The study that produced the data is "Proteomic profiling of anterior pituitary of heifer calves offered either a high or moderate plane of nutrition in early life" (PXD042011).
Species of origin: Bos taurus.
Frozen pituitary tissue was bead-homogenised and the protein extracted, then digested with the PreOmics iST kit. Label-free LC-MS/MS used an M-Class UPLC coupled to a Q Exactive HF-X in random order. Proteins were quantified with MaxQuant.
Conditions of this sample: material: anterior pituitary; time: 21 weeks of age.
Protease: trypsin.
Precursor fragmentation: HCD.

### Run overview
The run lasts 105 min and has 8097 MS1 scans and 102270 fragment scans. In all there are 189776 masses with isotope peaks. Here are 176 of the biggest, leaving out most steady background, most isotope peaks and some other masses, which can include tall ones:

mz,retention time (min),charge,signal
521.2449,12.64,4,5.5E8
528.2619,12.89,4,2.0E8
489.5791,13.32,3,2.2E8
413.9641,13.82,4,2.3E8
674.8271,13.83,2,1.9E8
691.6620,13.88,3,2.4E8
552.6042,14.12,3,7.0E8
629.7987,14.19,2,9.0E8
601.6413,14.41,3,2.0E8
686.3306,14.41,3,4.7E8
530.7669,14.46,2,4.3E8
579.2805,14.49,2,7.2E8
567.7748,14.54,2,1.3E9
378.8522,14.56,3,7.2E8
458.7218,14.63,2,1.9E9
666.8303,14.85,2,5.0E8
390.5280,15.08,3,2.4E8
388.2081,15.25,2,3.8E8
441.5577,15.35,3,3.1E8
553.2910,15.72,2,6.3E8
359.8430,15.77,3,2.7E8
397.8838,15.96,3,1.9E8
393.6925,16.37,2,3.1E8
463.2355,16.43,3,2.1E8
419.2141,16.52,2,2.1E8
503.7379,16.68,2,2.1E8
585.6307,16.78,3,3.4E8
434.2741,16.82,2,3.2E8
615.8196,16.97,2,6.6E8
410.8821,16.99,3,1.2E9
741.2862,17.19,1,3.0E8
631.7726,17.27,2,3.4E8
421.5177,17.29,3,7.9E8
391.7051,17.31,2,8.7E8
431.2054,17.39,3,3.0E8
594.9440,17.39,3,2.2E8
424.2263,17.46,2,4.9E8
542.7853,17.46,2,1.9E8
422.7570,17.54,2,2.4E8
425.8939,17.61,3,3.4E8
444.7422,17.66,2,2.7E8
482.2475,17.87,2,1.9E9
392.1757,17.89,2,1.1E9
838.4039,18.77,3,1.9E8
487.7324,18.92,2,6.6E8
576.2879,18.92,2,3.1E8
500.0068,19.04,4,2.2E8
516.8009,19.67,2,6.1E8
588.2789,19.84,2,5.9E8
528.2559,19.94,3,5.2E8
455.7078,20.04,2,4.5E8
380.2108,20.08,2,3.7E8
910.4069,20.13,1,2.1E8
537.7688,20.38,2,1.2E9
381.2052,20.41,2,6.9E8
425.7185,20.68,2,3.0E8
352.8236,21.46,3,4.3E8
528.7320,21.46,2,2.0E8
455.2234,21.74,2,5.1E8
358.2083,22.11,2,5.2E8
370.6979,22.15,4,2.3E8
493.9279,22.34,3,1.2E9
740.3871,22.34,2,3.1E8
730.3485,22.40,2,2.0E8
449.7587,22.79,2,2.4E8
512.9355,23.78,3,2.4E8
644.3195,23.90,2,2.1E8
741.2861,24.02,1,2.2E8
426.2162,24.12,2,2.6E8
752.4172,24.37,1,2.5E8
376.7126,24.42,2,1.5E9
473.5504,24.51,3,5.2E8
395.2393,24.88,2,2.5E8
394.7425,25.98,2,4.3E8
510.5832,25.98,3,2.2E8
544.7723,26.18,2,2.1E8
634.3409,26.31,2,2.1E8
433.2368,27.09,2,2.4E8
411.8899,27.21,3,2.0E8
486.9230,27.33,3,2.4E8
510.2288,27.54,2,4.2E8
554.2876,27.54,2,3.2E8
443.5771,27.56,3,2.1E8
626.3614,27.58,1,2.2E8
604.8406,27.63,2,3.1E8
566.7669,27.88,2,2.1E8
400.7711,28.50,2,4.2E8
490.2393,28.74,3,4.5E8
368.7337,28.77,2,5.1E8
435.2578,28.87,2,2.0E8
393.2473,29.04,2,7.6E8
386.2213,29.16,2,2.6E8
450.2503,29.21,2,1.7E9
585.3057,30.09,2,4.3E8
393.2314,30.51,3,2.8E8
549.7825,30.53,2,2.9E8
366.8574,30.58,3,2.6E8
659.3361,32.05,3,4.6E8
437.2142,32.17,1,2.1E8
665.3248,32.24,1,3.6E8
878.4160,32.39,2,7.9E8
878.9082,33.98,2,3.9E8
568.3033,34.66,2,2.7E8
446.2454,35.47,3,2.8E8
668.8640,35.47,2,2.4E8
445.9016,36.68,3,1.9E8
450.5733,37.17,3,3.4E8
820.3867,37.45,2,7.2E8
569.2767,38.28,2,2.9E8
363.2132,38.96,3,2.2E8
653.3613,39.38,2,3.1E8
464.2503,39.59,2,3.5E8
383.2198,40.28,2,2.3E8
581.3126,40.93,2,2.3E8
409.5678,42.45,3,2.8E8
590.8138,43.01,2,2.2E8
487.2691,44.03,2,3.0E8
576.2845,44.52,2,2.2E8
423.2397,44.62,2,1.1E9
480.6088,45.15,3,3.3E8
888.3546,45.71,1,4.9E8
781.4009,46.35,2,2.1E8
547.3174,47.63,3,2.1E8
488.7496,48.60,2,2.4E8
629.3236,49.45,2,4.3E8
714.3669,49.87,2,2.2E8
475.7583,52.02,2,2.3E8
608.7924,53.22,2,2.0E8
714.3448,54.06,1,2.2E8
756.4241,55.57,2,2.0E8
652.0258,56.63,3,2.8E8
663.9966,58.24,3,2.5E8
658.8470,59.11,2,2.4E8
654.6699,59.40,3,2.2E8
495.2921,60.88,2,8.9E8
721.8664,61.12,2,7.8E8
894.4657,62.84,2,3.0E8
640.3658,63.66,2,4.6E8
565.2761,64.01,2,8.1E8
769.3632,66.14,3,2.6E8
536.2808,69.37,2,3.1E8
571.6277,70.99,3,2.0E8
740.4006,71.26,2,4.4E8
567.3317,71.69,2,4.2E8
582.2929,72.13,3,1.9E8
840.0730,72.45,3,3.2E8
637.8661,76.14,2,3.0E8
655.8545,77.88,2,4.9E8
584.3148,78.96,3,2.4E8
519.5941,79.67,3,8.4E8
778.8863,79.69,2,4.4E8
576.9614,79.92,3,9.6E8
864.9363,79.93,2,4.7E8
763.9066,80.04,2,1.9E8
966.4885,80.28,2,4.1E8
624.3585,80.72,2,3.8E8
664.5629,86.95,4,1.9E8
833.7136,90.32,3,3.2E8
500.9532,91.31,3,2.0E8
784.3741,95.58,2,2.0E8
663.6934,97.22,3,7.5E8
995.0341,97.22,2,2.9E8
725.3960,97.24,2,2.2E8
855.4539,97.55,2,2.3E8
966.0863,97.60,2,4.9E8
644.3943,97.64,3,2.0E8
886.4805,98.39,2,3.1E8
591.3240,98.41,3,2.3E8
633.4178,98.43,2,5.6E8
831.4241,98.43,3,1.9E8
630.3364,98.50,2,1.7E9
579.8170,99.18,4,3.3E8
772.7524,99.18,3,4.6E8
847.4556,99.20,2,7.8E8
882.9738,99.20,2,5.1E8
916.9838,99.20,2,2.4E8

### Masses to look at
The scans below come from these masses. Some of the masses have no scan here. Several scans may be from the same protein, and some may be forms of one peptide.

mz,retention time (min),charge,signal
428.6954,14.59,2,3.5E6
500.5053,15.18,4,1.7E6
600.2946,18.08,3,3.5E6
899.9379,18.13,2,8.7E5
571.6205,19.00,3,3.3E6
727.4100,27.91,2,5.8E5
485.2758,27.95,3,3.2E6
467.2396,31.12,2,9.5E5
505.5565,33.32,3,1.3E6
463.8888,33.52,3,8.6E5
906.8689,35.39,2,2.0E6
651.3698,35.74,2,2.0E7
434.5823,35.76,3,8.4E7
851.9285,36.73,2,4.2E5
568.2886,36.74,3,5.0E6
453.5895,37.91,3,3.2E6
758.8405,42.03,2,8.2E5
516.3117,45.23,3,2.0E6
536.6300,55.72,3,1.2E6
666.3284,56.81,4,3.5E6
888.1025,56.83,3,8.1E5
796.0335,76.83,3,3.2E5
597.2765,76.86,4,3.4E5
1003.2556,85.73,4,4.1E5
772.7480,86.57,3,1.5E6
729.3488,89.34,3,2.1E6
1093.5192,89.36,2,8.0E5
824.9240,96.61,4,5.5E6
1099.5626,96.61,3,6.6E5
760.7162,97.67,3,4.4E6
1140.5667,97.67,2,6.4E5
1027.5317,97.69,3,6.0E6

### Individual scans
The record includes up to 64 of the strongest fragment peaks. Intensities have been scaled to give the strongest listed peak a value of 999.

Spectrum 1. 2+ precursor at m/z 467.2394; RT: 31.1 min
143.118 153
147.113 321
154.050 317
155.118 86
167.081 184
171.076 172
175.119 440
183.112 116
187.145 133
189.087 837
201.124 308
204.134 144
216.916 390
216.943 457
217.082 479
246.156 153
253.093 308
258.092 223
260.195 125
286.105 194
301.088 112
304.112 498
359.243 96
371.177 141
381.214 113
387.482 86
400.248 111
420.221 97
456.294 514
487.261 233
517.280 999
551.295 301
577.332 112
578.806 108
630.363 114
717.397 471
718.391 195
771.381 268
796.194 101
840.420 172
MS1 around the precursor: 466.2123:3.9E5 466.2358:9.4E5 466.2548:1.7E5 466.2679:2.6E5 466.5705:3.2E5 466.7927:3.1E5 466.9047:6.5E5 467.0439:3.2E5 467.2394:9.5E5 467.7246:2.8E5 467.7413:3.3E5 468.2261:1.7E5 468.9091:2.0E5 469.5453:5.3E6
Best hit: SESLPC[Carbamidomethyl]IK, 0.99
From: Integrin alpha-1 (ITGA1, F1MMN6)
Marked peaks:
- y1, 147.113
- y2, 260.195
- y4, 517.280
- y5, 630.363
- y6, 717.397
- b2, 217.082
- b3, 304.112
- b3-H2O, 286.105
- a2, 189.087
- internal LPC[Carbamidomethyl], 371.177

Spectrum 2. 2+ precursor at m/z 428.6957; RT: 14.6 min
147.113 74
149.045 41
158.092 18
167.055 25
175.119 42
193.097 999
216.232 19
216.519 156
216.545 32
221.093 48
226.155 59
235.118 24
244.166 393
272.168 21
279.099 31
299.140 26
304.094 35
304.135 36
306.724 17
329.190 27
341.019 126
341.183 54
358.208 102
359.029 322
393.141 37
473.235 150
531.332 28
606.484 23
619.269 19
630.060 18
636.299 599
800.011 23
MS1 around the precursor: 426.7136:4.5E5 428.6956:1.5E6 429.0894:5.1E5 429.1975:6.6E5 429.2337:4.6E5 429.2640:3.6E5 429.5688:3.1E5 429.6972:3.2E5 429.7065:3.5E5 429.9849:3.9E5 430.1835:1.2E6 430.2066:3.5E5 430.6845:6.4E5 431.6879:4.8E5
Best hit: GYYDNPK, 0.99
From: Malectin (MLEC, A0AAA9TDE9)
Marked peaks:
- y1, 147.113
- y2, 244.166
- y3, 358.208
- y4, 473.235
- y5, 636.299
- b2, 221.093
- y2-H2O, 226.155
- y3-NH3, 341.183
- y5-NH3, 619.269
- a2, 193.097
- internal YD, 279.099
- internal YDN, 393.141

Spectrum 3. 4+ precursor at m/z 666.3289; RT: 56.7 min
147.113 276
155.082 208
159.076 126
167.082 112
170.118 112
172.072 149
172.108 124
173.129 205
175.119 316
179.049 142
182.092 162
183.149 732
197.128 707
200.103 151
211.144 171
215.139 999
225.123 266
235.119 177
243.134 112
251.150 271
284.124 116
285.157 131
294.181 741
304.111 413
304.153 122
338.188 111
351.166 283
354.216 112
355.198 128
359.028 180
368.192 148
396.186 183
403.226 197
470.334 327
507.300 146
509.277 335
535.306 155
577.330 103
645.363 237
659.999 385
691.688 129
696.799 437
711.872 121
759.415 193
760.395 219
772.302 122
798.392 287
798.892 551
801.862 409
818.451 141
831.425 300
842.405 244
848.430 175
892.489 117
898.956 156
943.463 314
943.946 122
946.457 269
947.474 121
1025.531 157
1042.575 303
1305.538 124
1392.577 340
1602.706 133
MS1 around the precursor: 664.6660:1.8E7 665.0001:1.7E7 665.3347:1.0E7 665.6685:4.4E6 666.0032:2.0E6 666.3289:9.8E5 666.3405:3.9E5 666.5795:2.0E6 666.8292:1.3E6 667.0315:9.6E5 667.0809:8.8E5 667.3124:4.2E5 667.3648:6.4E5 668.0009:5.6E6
Best hit: EIGNLLHPSVPISDDEDADNKVER, 0.90
From: Serine--tRNA ligase, cytoplasmic (SARS1, Q9GMB8)
Marked peaks:
- y1, 175.119
- y3, 403.226
- y5, 645.363
- y6, 760.395
- y7, 831.425
- y8, 946.457
- y11, 1305.538
- y12, 1392.577
- y12++, 696.799
- y14, 1602.706
- y14++, 801.862
- b2, 243.134
- y15-H2O++, 842.405
- b2-H2O, 225.123
- b4-H2O, 396.186
- b5-H2O, 509.277
- b7-H2O, 759.415
- b10-H2O, 1042.575
- b18-NH3++, 943.463
- a2, 215.139

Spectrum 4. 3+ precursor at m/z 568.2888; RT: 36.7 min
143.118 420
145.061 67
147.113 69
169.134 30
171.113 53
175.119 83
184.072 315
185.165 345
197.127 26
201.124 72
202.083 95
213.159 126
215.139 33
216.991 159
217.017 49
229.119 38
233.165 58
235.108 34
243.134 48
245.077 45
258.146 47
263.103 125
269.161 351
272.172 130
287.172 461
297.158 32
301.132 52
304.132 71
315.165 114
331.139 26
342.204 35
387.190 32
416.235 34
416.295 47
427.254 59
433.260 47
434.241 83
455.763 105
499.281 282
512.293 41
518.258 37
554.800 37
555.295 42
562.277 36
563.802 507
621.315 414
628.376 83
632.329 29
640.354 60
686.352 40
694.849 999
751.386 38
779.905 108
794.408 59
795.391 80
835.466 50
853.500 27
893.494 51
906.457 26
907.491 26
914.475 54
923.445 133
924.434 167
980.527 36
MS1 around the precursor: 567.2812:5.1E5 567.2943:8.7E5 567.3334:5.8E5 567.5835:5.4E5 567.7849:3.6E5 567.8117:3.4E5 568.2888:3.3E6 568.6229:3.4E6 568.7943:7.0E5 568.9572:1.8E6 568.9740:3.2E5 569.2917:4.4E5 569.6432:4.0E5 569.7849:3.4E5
Best hit: GSGIFDESGPVQTRPR, 0.99
From: Jupiter microtubule associated homolog 2 (JPT2, A0A3Q1N1K0)
Marked peaks:
- y1, 175.119
- y2, 272.172
- y7, 853.500
- y7++, 427.254
- y8++, 455.763
- y9++, 499.281
- y10++, 563.802
- y11++, 621.315
- y12++, 694.849
- y13++, 751.386
- y14++, 779.905
- b2, 145.061
- b3, 202.083
- b4, 315.165
- y4-NH3, 512.293
- y5-NH3, 640.354
- y8-NH3, 893.494
- y9-NH3, 980.527
- y10-H2O++, 554.800
- b3-H2O, 184.072
- b4-H2O, 297.158
- a4, 287.172
- internal GI-CO, 143.118
- internal PV-CO, 169.134
- internal GI, 171.113
- internal PV, 197.127
- internal FD-CO, 235.108
- internal DE, 245.077
- internal SGI, 258.146
- internal FD, 263.103

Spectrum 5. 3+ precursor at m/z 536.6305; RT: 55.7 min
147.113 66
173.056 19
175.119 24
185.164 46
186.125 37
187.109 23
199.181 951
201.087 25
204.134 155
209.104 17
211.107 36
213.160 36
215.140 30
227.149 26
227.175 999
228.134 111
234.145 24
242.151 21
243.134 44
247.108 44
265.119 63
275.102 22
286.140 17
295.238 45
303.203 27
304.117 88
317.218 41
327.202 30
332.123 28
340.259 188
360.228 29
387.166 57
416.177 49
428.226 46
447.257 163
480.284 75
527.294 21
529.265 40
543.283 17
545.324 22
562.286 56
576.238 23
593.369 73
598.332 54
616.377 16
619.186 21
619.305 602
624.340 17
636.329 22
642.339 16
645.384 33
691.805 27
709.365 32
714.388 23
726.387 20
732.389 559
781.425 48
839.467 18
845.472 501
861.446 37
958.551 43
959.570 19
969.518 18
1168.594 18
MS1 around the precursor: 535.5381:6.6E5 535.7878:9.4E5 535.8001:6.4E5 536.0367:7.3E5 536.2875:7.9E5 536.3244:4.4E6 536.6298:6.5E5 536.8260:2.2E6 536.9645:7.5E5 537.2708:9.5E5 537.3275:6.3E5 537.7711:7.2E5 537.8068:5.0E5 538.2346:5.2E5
Best hit: VQVLEAELQAVGHSK, 0.90
From: Golgin A3 (GOLGA3, A0AAA9SFD3)
Marked peaks:
- y1, 147.113
- y2, 234.145
- y4, 428.226
- y5, 527.294
- y6, 598.332
- y7, 726.387
- y8, 839.467
- y11, 1168.594
- b2, 228.134
- b3, 327.202
- y7-NH3, 709.365
- b2-NH3, 211.107

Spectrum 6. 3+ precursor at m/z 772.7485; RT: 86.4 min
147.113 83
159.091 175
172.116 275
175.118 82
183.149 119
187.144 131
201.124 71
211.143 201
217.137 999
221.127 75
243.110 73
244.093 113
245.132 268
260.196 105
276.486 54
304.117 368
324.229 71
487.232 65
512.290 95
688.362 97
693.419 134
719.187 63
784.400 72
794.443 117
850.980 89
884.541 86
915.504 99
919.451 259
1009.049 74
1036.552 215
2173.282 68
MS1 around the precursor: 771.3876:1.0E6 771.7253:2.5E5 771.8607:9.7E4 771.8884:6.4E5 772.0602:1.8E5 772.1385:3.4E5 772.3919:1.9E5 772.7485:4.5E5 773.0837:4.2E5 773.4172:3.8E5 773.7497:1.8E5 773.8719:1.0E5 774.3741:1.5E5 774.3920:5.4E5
Best hit: MLGGQEILVPLRDSMTVSELK, 0.90
From: Ubiquitin-like protein ISG15 (ISG15, O02741)
Marked peaks:
- y1, 147.113
- y2, 260.196
- y12++, 688.362
- y14++, 794.443
- y15++, 850.980
- y16++, 915.504
- y19++, 1036.552
- b2, 245.132
- b5, 487.232
- a2, 217.137
- internal PL-CO, 183.149
- internal TV, 201.124
- internal PL, 211.143
- internal GGQ, 243.110

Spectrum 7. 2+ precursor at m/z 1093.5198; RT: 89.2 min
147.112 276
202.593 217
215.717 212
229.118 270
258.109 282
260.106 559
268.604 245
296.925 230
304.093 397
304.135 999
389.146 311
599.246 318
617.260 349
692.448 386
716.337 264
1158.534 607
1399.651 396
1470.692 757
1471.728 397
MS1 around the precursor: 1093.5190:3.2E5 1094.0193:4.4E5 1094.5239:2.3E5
Best hit: EVMQEVAQLSQFDEELYK, 0.90
From: Serine--tRNA ligase, cytoplasmic (SARS1, Q9GMB8)
Marked peaks:
- y1, 147.112
- y9, 1158.534
- y11, 1399.651
- y12, 1470.692
- b2, 229.118
- b5, 617.260
- b6, 716.337
- b5-H2O, 599.246
- internal QE, 258.109
- internal MQ, 260.106
- internal MQE, 389.146

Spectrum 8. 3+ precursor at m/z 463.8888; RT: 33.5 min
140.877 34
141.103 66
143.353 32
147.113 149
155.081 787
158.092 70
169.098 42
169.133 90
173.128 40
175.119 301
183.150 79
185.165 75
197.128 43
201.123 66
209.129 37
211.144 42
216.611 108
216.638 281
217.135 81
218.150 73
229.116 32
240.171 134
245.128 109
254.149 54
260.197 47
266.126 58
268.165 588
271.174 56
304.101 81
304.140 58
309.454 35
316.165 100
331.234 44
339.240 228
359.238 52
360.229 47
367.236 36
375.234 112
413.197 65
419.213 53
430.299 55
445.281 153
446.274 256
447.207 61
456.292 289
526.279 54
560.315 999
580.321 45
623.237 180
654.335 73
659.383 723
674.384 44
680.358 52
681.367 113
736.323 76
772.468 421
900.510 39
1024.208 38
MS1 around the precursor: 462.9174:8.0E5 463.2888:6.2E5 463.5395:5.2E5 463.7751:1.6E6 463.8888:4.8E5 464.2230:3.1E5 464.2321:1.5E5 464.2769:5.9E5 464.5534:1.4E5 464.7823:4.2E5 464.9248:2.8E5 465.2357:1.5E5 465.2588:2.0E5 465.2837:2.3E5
Best hit: GAHFIQLC[Carbamidomethyl]C[Carbamidomethyl]QR, 0.90
From: Methylcrotonoyl-CoA carboxylase beta chain, mitochondrial (MCCC2, E1BPP6)
Marked peaks:
- y1, 175.119
- y4, 623.237
- y5, 736.323
- b3, 266.126
- b4, 413.197
- b5, 526.279
- b6, 654.335
- y1-NH3, 158.092

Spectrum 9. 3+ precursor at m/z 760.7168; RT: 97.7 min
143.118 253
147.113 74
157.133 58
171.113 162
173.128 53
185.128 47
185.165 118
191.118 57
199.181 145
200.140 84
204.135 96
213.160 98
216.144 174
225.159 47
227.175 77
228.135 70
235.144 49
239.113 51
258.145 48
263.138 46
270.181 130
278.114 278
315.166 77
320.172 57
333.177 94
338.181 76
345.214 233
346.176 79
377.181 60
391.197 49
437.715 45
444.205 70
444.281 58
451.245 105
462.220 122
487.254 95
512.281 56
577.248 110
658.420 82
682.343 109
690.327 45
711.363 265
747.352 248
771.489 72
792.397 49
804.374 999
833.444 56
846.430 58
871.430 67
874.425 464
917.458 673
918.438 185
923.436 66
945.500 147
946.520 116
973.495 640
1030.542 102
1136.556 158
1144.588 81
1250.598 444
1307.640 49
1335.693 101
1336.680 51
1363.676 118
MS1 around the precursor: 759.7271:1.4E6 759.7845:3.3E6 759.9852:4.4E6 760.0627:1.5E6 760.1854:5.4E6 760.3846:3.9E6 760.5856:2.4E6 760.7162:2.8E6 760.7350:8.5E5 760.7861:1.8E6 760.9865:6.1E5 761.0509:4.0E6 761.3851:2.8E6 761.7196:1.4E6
Best hit: RFFPYYVYNIIGGLDEEGK, 0.99
From: Proteasome subunit beta type-1 (PSMB1, Q2TBX6)
Marked peaks:
- y1, 147.113
- y2, 204.135
- y3, 333.177
- y4, 462.220
- y5, 577.248
- y6, 690.327
- y7, 747.352
- y8, 804.374
- y9, 917.458
- y10, 1030.542
- y11, 1144.588
- y12, 1307.640
- b3, 451.245
- b5, 711.363
- b6, 874.425
- b6++, 437.715
- b7, 973.495
- b7++, 487.254
- b8, 1136.556
- b9, 1250.598
- b10, 1363.676
- b10++, 682.343
- y3-H2O, 315.166
- y4-H2O, 444.205
- a6, 846.430
- a7, 945.500
- a10, 1335.693
- internal IG-CO, 143.118
- internal IG, 171.113
- internal II-CO, 199.181
- internal NI-CO, 200.140
- internal II, 227.175
- internal NI, 228.135
- internal YV-CO, 235.144
- internal YV, 263.138
- internal YN, 278.114
- internal VYN, 377.181
- internal YNI, 391.197

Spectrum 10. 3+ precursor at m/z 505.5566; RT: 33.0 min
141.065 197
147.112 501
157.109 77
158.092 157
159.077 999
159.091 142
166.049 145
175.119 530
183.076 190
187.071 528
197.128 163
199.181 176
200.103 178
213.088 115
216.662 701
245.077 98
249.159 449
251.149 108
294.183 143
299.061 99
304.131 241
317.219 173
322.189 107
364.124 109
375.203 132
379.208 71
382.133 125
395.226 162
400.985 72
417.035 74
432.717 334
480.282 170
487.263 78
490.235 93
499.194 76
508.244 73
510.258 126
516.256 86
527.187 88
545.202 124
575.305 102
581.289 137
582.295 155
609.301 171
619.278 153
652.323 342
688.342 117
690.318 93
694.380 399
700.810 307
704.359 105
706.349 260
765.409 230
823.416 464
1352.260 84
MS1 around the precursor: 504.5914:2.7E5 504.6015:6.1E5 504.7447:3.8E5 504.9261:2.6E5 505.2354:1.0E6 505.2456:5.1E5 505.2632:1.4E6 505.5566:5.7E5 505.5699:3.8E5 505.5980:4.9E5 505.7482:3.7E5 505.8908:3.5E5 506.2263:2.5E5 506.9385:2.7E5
Best hit: EHDYYTPTGEFR, 0.98
From: Dolichyl-diphosphooligosaccharide--protein glycosyltransferase subunit STT3A (STT3A, Q2KJI2)
Marked peaks:
- y1, 175.119
- y2, 322.189
- y4, 508.244
- y5, 609.301
- y6, 706.349
- b3, 382.133
- b4, 545.202
- y1-H2O, 157.109
- y1-NH3, 158.092
- y4-H2O, 490.235
- y6-H2O, 688.342
- b3-H2O, 364.124
- b4-H2O, 527.187
Apparently also in the isolation window: DAEDVYGLK/2 at m/z 505.25, with y1 147.112, b2 187.071, y3 317.219, y4 480.282, y6 694.380, y7 823.416

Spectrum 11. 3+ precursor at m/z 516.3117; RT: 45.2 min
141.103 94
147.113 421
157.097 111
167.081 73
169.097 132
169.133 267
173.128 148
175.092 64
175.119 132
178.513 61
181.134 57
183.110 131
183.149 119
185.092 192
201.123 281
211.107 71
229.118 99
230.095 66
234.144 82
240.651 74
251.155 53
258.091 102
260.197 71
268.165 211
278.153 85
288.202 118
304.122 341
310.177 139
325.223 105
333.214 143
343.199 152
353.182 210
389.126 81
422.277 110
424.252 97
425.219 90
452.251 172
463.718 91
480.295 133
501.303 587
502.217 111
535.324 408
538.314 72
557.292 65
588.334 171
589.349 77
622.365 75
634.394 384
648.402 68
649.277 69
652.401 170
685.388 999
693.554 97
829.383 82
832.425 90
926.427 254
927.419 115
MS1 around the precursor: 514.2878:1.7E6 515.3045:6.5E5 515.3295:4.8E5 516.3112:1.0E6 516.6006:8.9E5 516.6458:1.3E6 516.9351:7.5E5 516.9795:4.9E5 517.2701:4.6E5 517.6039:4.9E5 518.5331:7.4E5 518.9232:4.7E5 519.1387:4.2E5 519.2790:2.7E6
Best hit: EVVKPVPIPSPAVSK, 0.99
From: PDZ and LIM domain 5 (PDLIM5, A0A3Q1N6S6)
Marked peaks:
- y1, 147.113
- y2, 234.144
- y3, 333.214
- y5, 501.303
- y5++, 251.155
- y6, 588.334
- y7, 685.388
- y7++, 343.199
- b2, 229.118
- b6, 652.401
- b9++, 480.295
- b2-H2O, 211.107
- b3-H2O, 310.177
- b5-H2O, 535.324
- b5-H2O++, 268.165
- b6-H2O, 634.394
- a2, 201.123
- internal PA-CO, 141.103
- internal PS-CO, 157.097
- internal PS-H2O, 167.081
- internal PA, 169.097
- internal PS, 185.092
- internal VKP, 325.223
- internal PSPA, 353.182
- internal KPVP, 422.277
- internal PSPAV, 452.251

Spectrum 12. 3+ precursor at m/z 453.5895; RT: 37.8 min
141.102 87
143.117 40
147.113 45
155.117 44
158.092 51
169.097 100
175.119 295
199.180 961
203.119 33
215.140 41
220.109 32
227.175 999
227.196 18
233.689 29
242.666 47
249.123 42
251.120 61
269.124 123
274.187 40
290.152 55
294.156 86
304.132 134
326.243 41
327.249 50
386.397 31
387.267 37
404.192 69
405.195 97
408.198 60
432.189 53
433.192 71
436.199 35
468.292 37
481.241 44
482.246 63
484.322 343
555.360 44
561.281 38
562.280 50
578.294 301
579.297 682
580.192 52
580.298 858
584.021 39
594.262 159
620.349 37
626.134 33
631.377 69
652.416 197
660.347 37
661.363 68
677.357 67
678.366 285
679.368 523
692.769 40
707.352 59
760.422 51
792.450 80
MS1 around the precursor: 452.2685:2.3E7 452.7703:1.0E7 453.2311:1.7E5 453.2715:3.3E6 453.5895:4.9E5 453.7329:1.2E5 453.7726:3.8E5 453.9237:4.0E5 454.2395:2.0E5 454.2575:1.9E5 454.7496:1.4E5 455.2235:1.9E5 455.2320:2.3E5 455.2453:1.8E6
Best hit: [Carbamidomethyl]-VHNEGLPAPIVR, 0.60; or VH[Carbamidomethyl]NEGLPAPIVR, 0.15; or other, 0.25
The doubt is over which residue is modified.
From: Ig-like domain-containing protein (A0A3Q1M3L6), if the peptide is right
Marked peaks, taking the likeliest candidate:
- y1, 175.119
- y2, 274.187
- y3, 387.267
- y4, 484.322
- y4++, 242.666
- y5, 555.360
- y6, 652.416
- b2, 294.156
- b3, 408.198
- b4++, 269.124
- b5, 594.262
- b6, 707.352
- y1-NH3, 158.092

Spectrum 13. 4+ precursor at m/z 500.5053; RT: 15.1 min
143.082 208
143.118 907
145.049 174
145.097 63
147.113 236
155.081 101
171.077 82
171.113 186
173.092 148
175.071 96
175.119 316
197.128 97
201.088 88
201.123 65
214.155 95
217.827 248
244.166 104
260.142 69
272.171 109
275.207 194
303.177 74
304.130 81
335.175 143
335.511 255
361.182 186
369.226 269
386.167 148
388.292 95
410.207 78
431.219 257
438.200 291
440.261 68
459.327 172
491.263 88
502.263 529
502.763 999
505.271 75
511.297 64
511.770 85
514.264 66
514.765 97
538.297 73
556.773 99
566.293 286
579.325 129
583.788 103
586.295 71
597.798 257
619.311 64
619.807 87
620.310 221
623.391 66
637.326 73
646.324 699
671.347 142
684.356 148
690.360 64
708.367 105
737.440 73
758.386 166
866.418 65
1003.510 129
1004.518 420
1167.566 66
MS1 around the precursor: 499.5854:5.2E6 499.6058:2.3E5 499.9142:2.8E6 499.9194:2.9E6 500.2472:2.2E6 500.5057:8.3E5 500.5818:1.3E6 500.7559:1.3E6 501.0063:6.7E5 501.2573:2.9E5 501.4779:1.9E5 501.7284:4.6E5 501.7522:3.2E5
Best hit: AAKPPGGEPGDRPEEAAPPR, 0.99
From: Jupiter microtubule associated homolog 2 (JPT2, A0A3Q1N1K0)
Marked peaks:
- y1, 175.119
- y2, 272.171
- y3, 369.226
- y4, 440.261
- y5, 511.297
- y9++, 511.770
- y11++, 597.798
- y12++, 646.324
- y12+++, 431.219
- b2, 143.082
- b7, 579.325
- b8, 708.367
- y9-H2O++, 502.763
- b8-H2O, 690.360
- internal PPGGE, 438.200

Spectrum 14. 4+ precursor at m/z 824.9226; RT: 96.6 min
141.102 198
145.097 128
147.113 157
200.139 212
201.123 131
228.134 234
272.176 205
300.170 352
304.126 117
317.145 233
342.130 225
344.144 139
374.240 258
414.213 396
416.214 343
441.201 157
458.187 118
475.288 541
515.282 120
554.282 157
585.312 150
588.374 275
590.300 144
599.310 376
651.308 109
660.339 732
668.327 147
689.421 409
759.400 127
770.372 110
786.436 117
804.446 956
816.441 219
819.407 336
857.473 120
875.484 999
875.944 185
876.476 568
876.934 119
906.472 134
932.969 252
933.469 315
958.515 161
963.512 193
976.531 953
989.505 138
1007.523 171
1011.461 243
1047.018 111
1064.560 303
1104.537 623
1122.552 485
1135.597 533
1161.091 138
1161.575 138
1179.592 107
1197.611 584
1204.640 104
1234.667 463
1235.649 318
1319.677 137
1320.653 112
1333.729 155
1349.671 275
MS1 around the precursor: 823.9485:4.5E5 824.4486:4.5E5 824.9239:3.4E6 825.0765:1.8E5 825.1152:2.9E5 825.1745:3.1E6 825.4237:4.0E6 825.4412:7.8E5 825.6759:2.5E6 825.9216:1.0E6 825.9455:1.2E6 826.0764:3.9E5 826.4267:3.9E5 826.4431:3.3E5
Best hit: KKEPVGNDESIPEDVLNLDDLTADTLTNLK, 0.99
From: Serine--tRNA ligase, cytoplasmic (SARS1, Q9GMB8)
Marked peaks:
- y1, 147.113
- y3, 374.240
- y4, 475.288
- y5, 588.374
- y6, 689.421
- y7, 804.446
- y8, 875.484
- y9, 976.531
- y11, 1204.640
- y12, 1319.677
- y12++, 660.339
- b11, 1197.611
- b11++, 599.310
- b15++, 819.407
- b16++, 875.944
- b17++, 932.969
- b18++, 989.505
- b19++, 1047.018
- b20++, 1104.537
- b21++, 1161.091
- y7-H2O, 786.436
- y8-H2O, 857.473
- y9-H2O, 958.515
- y24-H2O++, 1320.653
- b11-H2O, 1179.592
- b11-H2O++, 590.300
- internal LN-CO, 200.139
- internal SI, 201.123
- internal LN, 228.134
- internal PED, 342.130
- internal EDV, 344.144
- internal PEDV, 441.201
- internal NLDD, 458.187
- internal PEDVL, 554.282
- internal PEDVLN, 668.327
- b17++ 13C, 933.469
Apparently also in the isolation window: TSQVVATFLDELAQK/2 at m/z 825.44, with b3 317.145, b4 416.214, b5 515.282, y8 963.512, y9 1064.560, y10 1135.597, y11 1234.667, y12 1333.729

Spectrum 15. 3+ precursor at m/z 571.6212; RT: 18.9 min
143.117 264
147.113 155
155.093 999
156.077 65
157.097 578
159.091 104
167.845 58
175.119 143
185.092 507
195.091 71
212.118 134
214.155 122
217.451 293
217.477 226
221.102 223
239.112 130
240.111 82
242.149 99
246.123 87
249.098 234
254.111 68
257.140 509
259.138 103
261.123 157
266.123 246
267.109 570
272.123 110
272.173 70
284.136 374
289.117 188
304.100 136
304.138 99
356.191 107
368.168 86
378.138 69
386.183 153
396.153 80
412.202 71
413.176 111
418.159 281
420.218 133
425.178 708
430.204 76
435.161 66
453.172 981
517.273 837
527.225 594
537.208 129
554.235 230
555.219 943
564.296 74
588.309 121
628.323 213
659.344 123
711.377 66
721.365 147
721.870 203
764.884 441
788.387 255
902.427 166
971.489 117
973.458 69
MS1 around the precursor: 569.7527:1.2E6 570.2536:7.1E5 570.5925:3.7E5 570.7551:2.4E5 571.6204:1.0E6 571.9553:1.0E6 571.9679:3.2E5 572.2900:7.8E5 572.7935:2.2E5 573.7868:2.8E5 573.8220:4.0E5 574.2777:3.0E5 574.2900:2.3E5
Best hit: SPSWQRPSQAAPSTGR, 0.99
From: PDZ and LIM domain 5 (PDLIM5, A0A3Q1N6S6)
Marked peaks:
- y1, 175.119
- y4, 420.218
- y5, 517.273
- y5++, 259.138
- y6, 588.309
- y7, 659.344
- y10, 971.489
- y11++, 564.296
- y12++, 628.323
- y13++, 721.365
- y14++, 764.884
- b2, 185.092
- b3, 272.123
- b3-H2O, 254.111
- a2, 157.097
- immonium W, 159.091
- y13++ 13C, 721.870

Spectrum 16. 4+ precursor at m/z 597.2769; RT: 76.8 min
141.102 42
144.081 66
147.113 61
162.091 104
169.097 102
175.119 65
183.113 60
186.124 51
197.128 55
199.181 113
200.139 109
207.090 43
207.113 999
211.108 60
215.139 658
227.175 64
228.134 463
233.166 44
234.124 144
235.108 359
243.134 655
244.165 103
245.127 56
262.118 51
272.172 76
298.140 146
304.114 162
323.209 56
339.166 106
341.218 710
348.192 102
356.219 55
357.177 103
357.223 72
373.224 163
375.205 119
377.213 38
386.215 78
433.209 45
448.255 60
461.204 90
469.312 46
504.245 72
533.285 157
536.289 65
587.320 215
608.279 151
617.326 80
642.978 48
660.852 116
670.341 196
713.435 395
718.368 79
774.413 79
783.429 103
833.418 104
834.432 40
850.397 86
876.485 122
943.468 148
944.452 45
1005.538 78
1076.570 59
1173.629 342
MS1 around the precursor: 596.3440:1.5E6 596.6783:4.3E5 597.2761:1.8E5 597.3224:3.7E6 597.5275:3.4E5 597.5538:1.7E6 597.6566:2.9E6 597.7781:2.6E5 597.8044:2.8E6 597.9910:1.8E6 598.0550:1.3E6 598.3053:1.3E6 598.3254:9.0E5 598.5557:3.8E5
Best hit: MMDKVEFVHMLNATMC[Carbamidomethyl]ATTR, 0.90
From: Serine--tRNA ligase, cytoplasmic (SARS1, Q9GMB8)
Marked peaks:
- y1, 175.119
- y3, 377.213
- y4, 448.255
- y5, 608.279
- y17+++, 670.341
Apparently also in the isolation window: IEINFPAEYPFKPPK/3 at m/z 597.32, with y1 147.113, b2 243.134, y2 244.165, y3 341.218, b3 356.219, y4 469.312, b5 617.326, y6 713.435, y8 1005.538, y9 1076.570, y10 1173.629

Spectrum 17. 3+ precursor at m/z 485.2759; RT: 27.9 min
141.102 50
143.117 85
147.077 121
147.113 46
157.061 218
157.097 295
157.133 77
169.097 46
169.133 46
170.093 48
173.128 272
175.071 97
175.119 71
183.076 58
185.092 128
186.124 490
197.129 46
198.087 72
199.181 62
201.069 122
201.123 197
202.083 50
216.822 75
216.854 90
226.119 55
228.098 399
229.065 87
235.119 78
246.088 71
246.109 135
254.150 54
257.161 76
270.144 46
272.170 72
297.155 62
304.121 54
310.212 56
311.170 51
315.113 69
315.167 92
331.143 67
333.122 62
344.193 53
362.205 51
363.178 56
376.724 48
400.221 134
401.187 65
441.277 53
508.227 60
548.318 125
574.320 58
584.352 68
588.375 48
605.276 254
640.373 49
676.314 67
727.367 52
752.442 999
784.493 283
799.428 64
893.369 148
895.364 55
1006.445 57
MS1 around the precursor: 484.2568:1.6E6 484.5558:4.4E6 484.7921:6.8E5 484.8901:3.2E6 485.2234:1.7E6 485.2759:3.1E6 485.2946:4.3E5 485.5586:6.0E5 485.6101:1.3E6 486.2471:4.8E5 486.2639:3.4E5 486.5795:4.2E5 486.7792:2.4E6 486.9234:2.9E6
Best hit: SSALSAGKPAVNVPR, 0.99
From: PDZ and LIM domain 5 (PDLIM5, A0A3Q1N6S6)
Marked peaks:
- y1, 175.119
- y2, 272.170
- y3++, 186.124
- y5, 584.352
- y7, 752.442
- y7++, 376.724
- y11++, 548.318
- y13++, 640.373
- b2, 175.071
- b3, 246.109
- b9, 799.428
- b9++, 400.221
- b2-H2O, 157.061
- b3-H2O, 228.098
- a2, 147.077
- internal PA-CO, 141.102
- internal PA, 169.097
- internal VP-CO, 169.133
- internal LS-CO, 173.128
- internal VP, 197.129
- internal LS, 201.123
- internal AGK, 257.161
- internal NVP, 311.170
- internal SAGK, 344.193

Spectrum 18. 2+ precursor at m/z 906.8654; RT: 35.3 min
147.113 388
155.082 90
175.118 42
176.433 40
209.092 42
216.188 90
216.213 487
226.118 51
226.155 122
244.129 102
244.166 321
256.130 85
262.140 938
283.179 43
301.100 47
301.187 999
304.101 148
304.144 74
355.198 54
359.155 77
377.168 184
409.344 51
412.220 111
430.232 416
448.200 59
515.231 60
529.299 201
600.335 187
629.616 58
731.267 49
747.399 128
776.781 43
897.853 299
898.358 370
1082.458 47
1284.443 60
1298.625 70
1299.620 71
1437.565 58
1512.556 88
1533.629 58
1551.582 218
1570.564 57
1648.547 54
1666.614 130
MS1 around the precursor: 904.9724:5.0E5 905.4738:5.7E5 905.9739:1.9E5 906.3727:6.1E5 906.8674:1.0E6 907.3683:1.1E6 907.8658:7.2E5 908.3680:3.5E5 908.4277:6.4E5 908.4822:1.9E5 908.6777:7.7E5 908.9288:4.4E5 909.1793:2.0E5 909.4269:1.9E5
Best hit: no confident match

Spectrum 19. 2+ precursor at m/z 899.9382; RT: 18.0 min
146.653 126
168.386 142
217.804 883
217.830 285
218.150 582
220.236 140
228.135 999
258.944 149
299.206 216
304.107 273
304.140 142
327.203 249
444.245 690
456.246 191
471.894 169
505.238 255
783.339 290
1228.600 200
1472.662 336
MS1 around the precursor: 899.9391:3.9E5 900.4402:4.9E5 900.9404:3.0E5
Best hit: GAVVEDAEEPKTEPEAK, 0.90
From: DNA repair nuclease/redox regulator APEX1 (APEX1, P23196)
Marked peaks:
- y2, 218.150
- y4, 444.245
- y11, 1228.600
- y13, 1472.662
- b3, 228.135
- b4, 327.203
- b5, 456.246
- a4, 299.206

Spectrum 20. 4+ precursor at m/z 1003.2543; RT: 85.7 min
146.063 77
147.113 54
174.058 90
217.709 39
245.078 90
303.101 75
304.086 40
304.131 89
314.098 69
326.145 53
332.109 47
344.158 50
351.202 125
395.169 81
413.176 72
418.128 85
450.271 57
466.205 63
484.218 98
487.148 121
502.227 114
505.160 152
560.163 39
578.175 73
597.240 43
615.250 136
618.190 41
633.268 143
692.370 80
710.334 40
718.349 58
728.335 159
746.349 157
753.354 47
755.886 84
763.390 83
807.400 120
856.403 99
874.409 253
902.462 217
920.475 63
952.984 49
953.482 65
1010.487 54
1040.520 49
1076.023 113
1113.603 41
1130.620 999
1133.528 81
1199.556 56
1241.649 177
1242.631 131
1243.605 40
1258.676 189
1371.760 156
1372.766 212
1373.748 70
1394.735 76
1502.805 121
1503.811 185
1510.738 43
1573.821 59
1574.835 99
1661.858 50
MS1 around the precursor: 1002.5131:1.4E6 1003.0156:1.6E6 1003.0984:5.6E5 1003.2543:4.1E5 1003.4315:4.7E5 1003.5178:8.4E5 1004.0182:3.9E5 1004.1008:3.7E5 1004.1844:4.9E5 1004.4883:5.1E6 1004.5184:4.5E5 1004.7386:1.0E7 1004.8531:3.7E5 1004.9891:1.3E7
Best hit: GAVYSFDPVGSYQRDSFKAGGSASAMLQPLLDNQVGFK with an M+2 precursor, 0.90
From: Proteasome subunit beta type-1 (PSMB1, Q2TBX6)
Marked peaks:
- y1, 147.113
- y3, 351.202
- y4, 450.271
- y6, 692.370
- y7, 807.400
- y8, 920.475
- y10, 1130.620
- y11, 1258.676
- y12, 1371.760
- y13, 1502.805
- y11-NH3, 1241.649
- y12 13C, 1372.766
- y13 13C, 1503.811

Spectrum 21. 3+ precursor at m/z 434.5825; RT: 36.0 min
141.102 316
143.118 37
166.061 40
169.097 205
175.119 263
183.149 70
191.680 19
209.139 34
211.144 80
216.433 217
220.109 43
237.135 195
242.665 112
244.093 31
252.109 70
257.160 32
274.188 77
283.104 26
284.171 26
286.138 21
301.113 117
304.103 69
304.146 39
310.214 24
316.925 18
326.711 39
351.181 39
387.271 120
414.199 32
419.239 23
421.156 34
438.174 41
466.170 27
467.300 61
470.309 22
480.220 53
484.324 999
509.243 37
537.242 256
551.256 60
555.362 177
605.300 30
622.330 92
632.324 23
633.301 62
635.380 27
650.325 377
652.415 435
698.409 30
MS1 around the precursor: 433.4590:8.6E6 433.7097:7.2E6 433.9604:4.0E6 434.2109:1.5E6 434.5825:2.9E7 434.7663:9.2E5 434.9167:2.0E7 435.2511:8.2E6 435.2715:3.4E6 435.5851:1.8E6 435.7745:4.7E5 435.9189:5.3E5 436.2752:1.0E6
Best hit: VHNEGLPAPIVR, 0.99
From: Ig-like domain-containing protein (A0A3Q1M3L6)
Marked peaks:
- y1, 175.119
- y2, 274.188
- y3, 387.271
- y4, 484.324
- y4++, 242.665
- y5, 555.362
- y6, 652.415
- y6++, 326.711
- b2, 237.135
- b3, 351.181
- b4, 480.220
- b5, 537.242
- b6, 650.325
- y2-NH3, 257.160
- y4-NH3, 467.300
- b6-NH3, 633.301
- a2, 209.139
- a5, 509.243
- a6, 622.330
- internal PA-CO, 141.102
- internal PA, 169.097
- internal LP-CO, 183.149
- internal LP, 211.144
- internal NE, 244.093
- internal HN, 252.109
- internal NEG-H2O, 283.104
- internal NEG, 301.113
- internal PIV, 310.214
- internal NEGL, 414.199
- internal HNEG, 438.174

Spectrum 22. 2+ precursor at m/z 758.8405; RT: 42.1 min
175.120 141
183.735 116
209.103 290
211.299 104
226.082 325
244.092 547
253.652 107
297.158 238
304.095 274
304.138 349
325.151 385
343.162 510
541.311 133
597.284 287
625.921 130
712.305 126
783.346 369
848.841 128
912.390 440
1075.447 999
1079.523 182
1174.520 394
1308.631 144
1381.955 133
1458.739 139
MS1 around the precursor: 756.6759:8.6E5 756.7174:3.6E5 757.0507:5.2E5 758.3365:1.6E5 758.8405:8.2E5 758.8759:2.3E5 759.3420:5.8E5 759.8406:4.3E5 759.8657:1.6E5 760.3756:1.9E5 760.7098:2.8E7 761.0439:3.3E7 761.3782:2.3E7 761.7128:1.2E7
Best hit: ENVVYEADMQYR, 0.99
From: Integrin alpha-1 (ITGA1, F1MMN6)
Marked peaks:
- y1, 175.120
- y4, 597.284
- y5, 712.305
- y6, 783.346
- y7, 912.390
- y8, 1075.447
- y9, 1174.520
- b2, 244.092
- b3, 343.162
- b2-H2O, 226.082
- b3-H2O, 325.151

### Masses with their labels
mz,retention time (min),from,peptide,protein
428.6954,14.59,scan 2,GYYDNPK,MLEC
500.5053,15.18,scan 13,AAKPPGGEPGDRPEEAAPPR,JPT2
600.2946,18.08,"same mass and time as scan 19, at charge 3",GAVVEDAEEPKTEPEAK,APEX1
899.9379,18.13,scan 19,GAVVEDAEEPKTEPEAK,APEX1
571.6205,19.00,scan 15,SPSWQRPSQAAPSTGR,PDLIM5
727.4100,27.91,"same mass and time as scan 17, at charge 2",SSALSAGKPAVNVPR,PDLIM5
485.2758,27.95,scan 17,SSALSAGKPAVNVPR,PDLIM5
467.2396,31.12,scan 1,SESLPC[Carbamidomethyl]IK,ITGA1
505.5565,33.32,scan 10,EHDYYTPTGEFR,STT3A
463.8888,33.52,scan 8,GAHFIQLC[Carbamidomethyl]C[Carbamidomethyl]QR,MCCC2
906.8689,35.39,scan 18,unknown,-
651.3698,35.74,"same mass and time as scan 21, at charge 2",VHNEGLPAPIVR,Ig-like domain-containing protein (A0A3Q1M3L6)
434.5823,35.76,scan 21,VHNEGLPAPIVR,Ig-like domain-containing protein (A0A3Q1M3L6)
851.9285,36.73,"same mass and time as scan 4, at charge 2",GSGIFDESGPVQTRPR,JPT2
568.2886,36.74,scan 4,GSGIFDESGPVQTRPR,JPT2
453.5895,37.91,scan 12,[Carbamidomethyl]-VHNEGLPAPIVR (uncertain),"Ig-like domain-containing protein (A0A3Q1M3L6), if the peptide is right"
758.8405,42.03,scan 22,ENVVYEADMQYR,ITGA1
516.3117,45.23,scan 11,EVVKPVPIPSPAVSK,PDLIM5
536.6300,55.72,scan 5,VQVLEAELQAVGHSK,GOLGA3
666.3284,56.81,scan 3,EIGNLLHPSVPISDDEDADNKVER,SARS1
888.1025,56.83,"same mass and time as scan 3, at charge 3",EIGNLLHPSVPISDDEDADNKVER,SARS1
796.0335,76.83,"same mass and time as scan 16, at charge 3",MMDKVEFVHMLNATMC[Carbamidomethyl]ATTR,SARS1
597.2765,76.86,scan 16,MMDKVEFVHMLNATMC[Carbamidomethyl]ATTR,SARS1
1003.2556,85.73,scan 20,GAVYSFDPVGSYQRDSFKAGGSASAMLQPLLDNQVGFK with an M+2 precursor,PSMB1
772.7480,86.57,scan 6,MLGGQEILVPLRDSMTVSELK,ISG15
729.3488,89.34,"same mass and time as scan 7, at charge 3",EVMQEVAQLSQFDEELYK,SARS1
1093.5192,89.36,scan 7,EVMQEVAQLSQFDEELYK,SARS1
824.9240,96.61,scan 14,KKEPVGNDESIPEDVLNLDDLTADTLTNLK,SARS1
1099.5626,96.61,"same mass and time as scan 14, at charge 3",KKEPVGNDESIPEDVLNLDDLTADTLTNLK,SARS1
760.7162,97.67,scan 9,RFFPYYVYNIIGGLDEEGK,PSMB1
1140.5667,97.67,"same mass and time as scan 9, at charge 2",RFFPYYVYNIIGGLDEEGK,PSMB1
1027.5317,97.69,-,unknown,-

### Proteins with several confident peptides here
- Scans 1 and 22: 2 peptides of Integrin alpha-1 (ITGA1, F1MMN6). These scans cover residues 87-94 and 711-722 of its 1179 residues.
- Scans 3, 7, 14 and 16: 4 peptides of Serine--tRNA ligase, cytoplasmic (SARS1, Q9GMB8). These scans cover residues 70-99, 134-157, 232-249 and 416-435 of its 514 residues.
- Scans 4 and 13: 2 peptides of Jupiter microtubule associated homolog 2 (JPT2, A0A3Q1N1K0). These scans cover residues 16-35 and 65-80 of its 208 residues.
- Scans 9 and 20: 2 peptides of Proteasome subunit beta type-1 (PSMB1, Q2TBX6). These scans cover residues 128-184 of its 241 residues.
- Scans 11, 15 and 17: 3 peptides of PDZ and LIM domain 5 (PDLIM5, A0A3Q1N6S6). These scans cover residues 102-116, 191-205 and 365-380 of its 601 residues.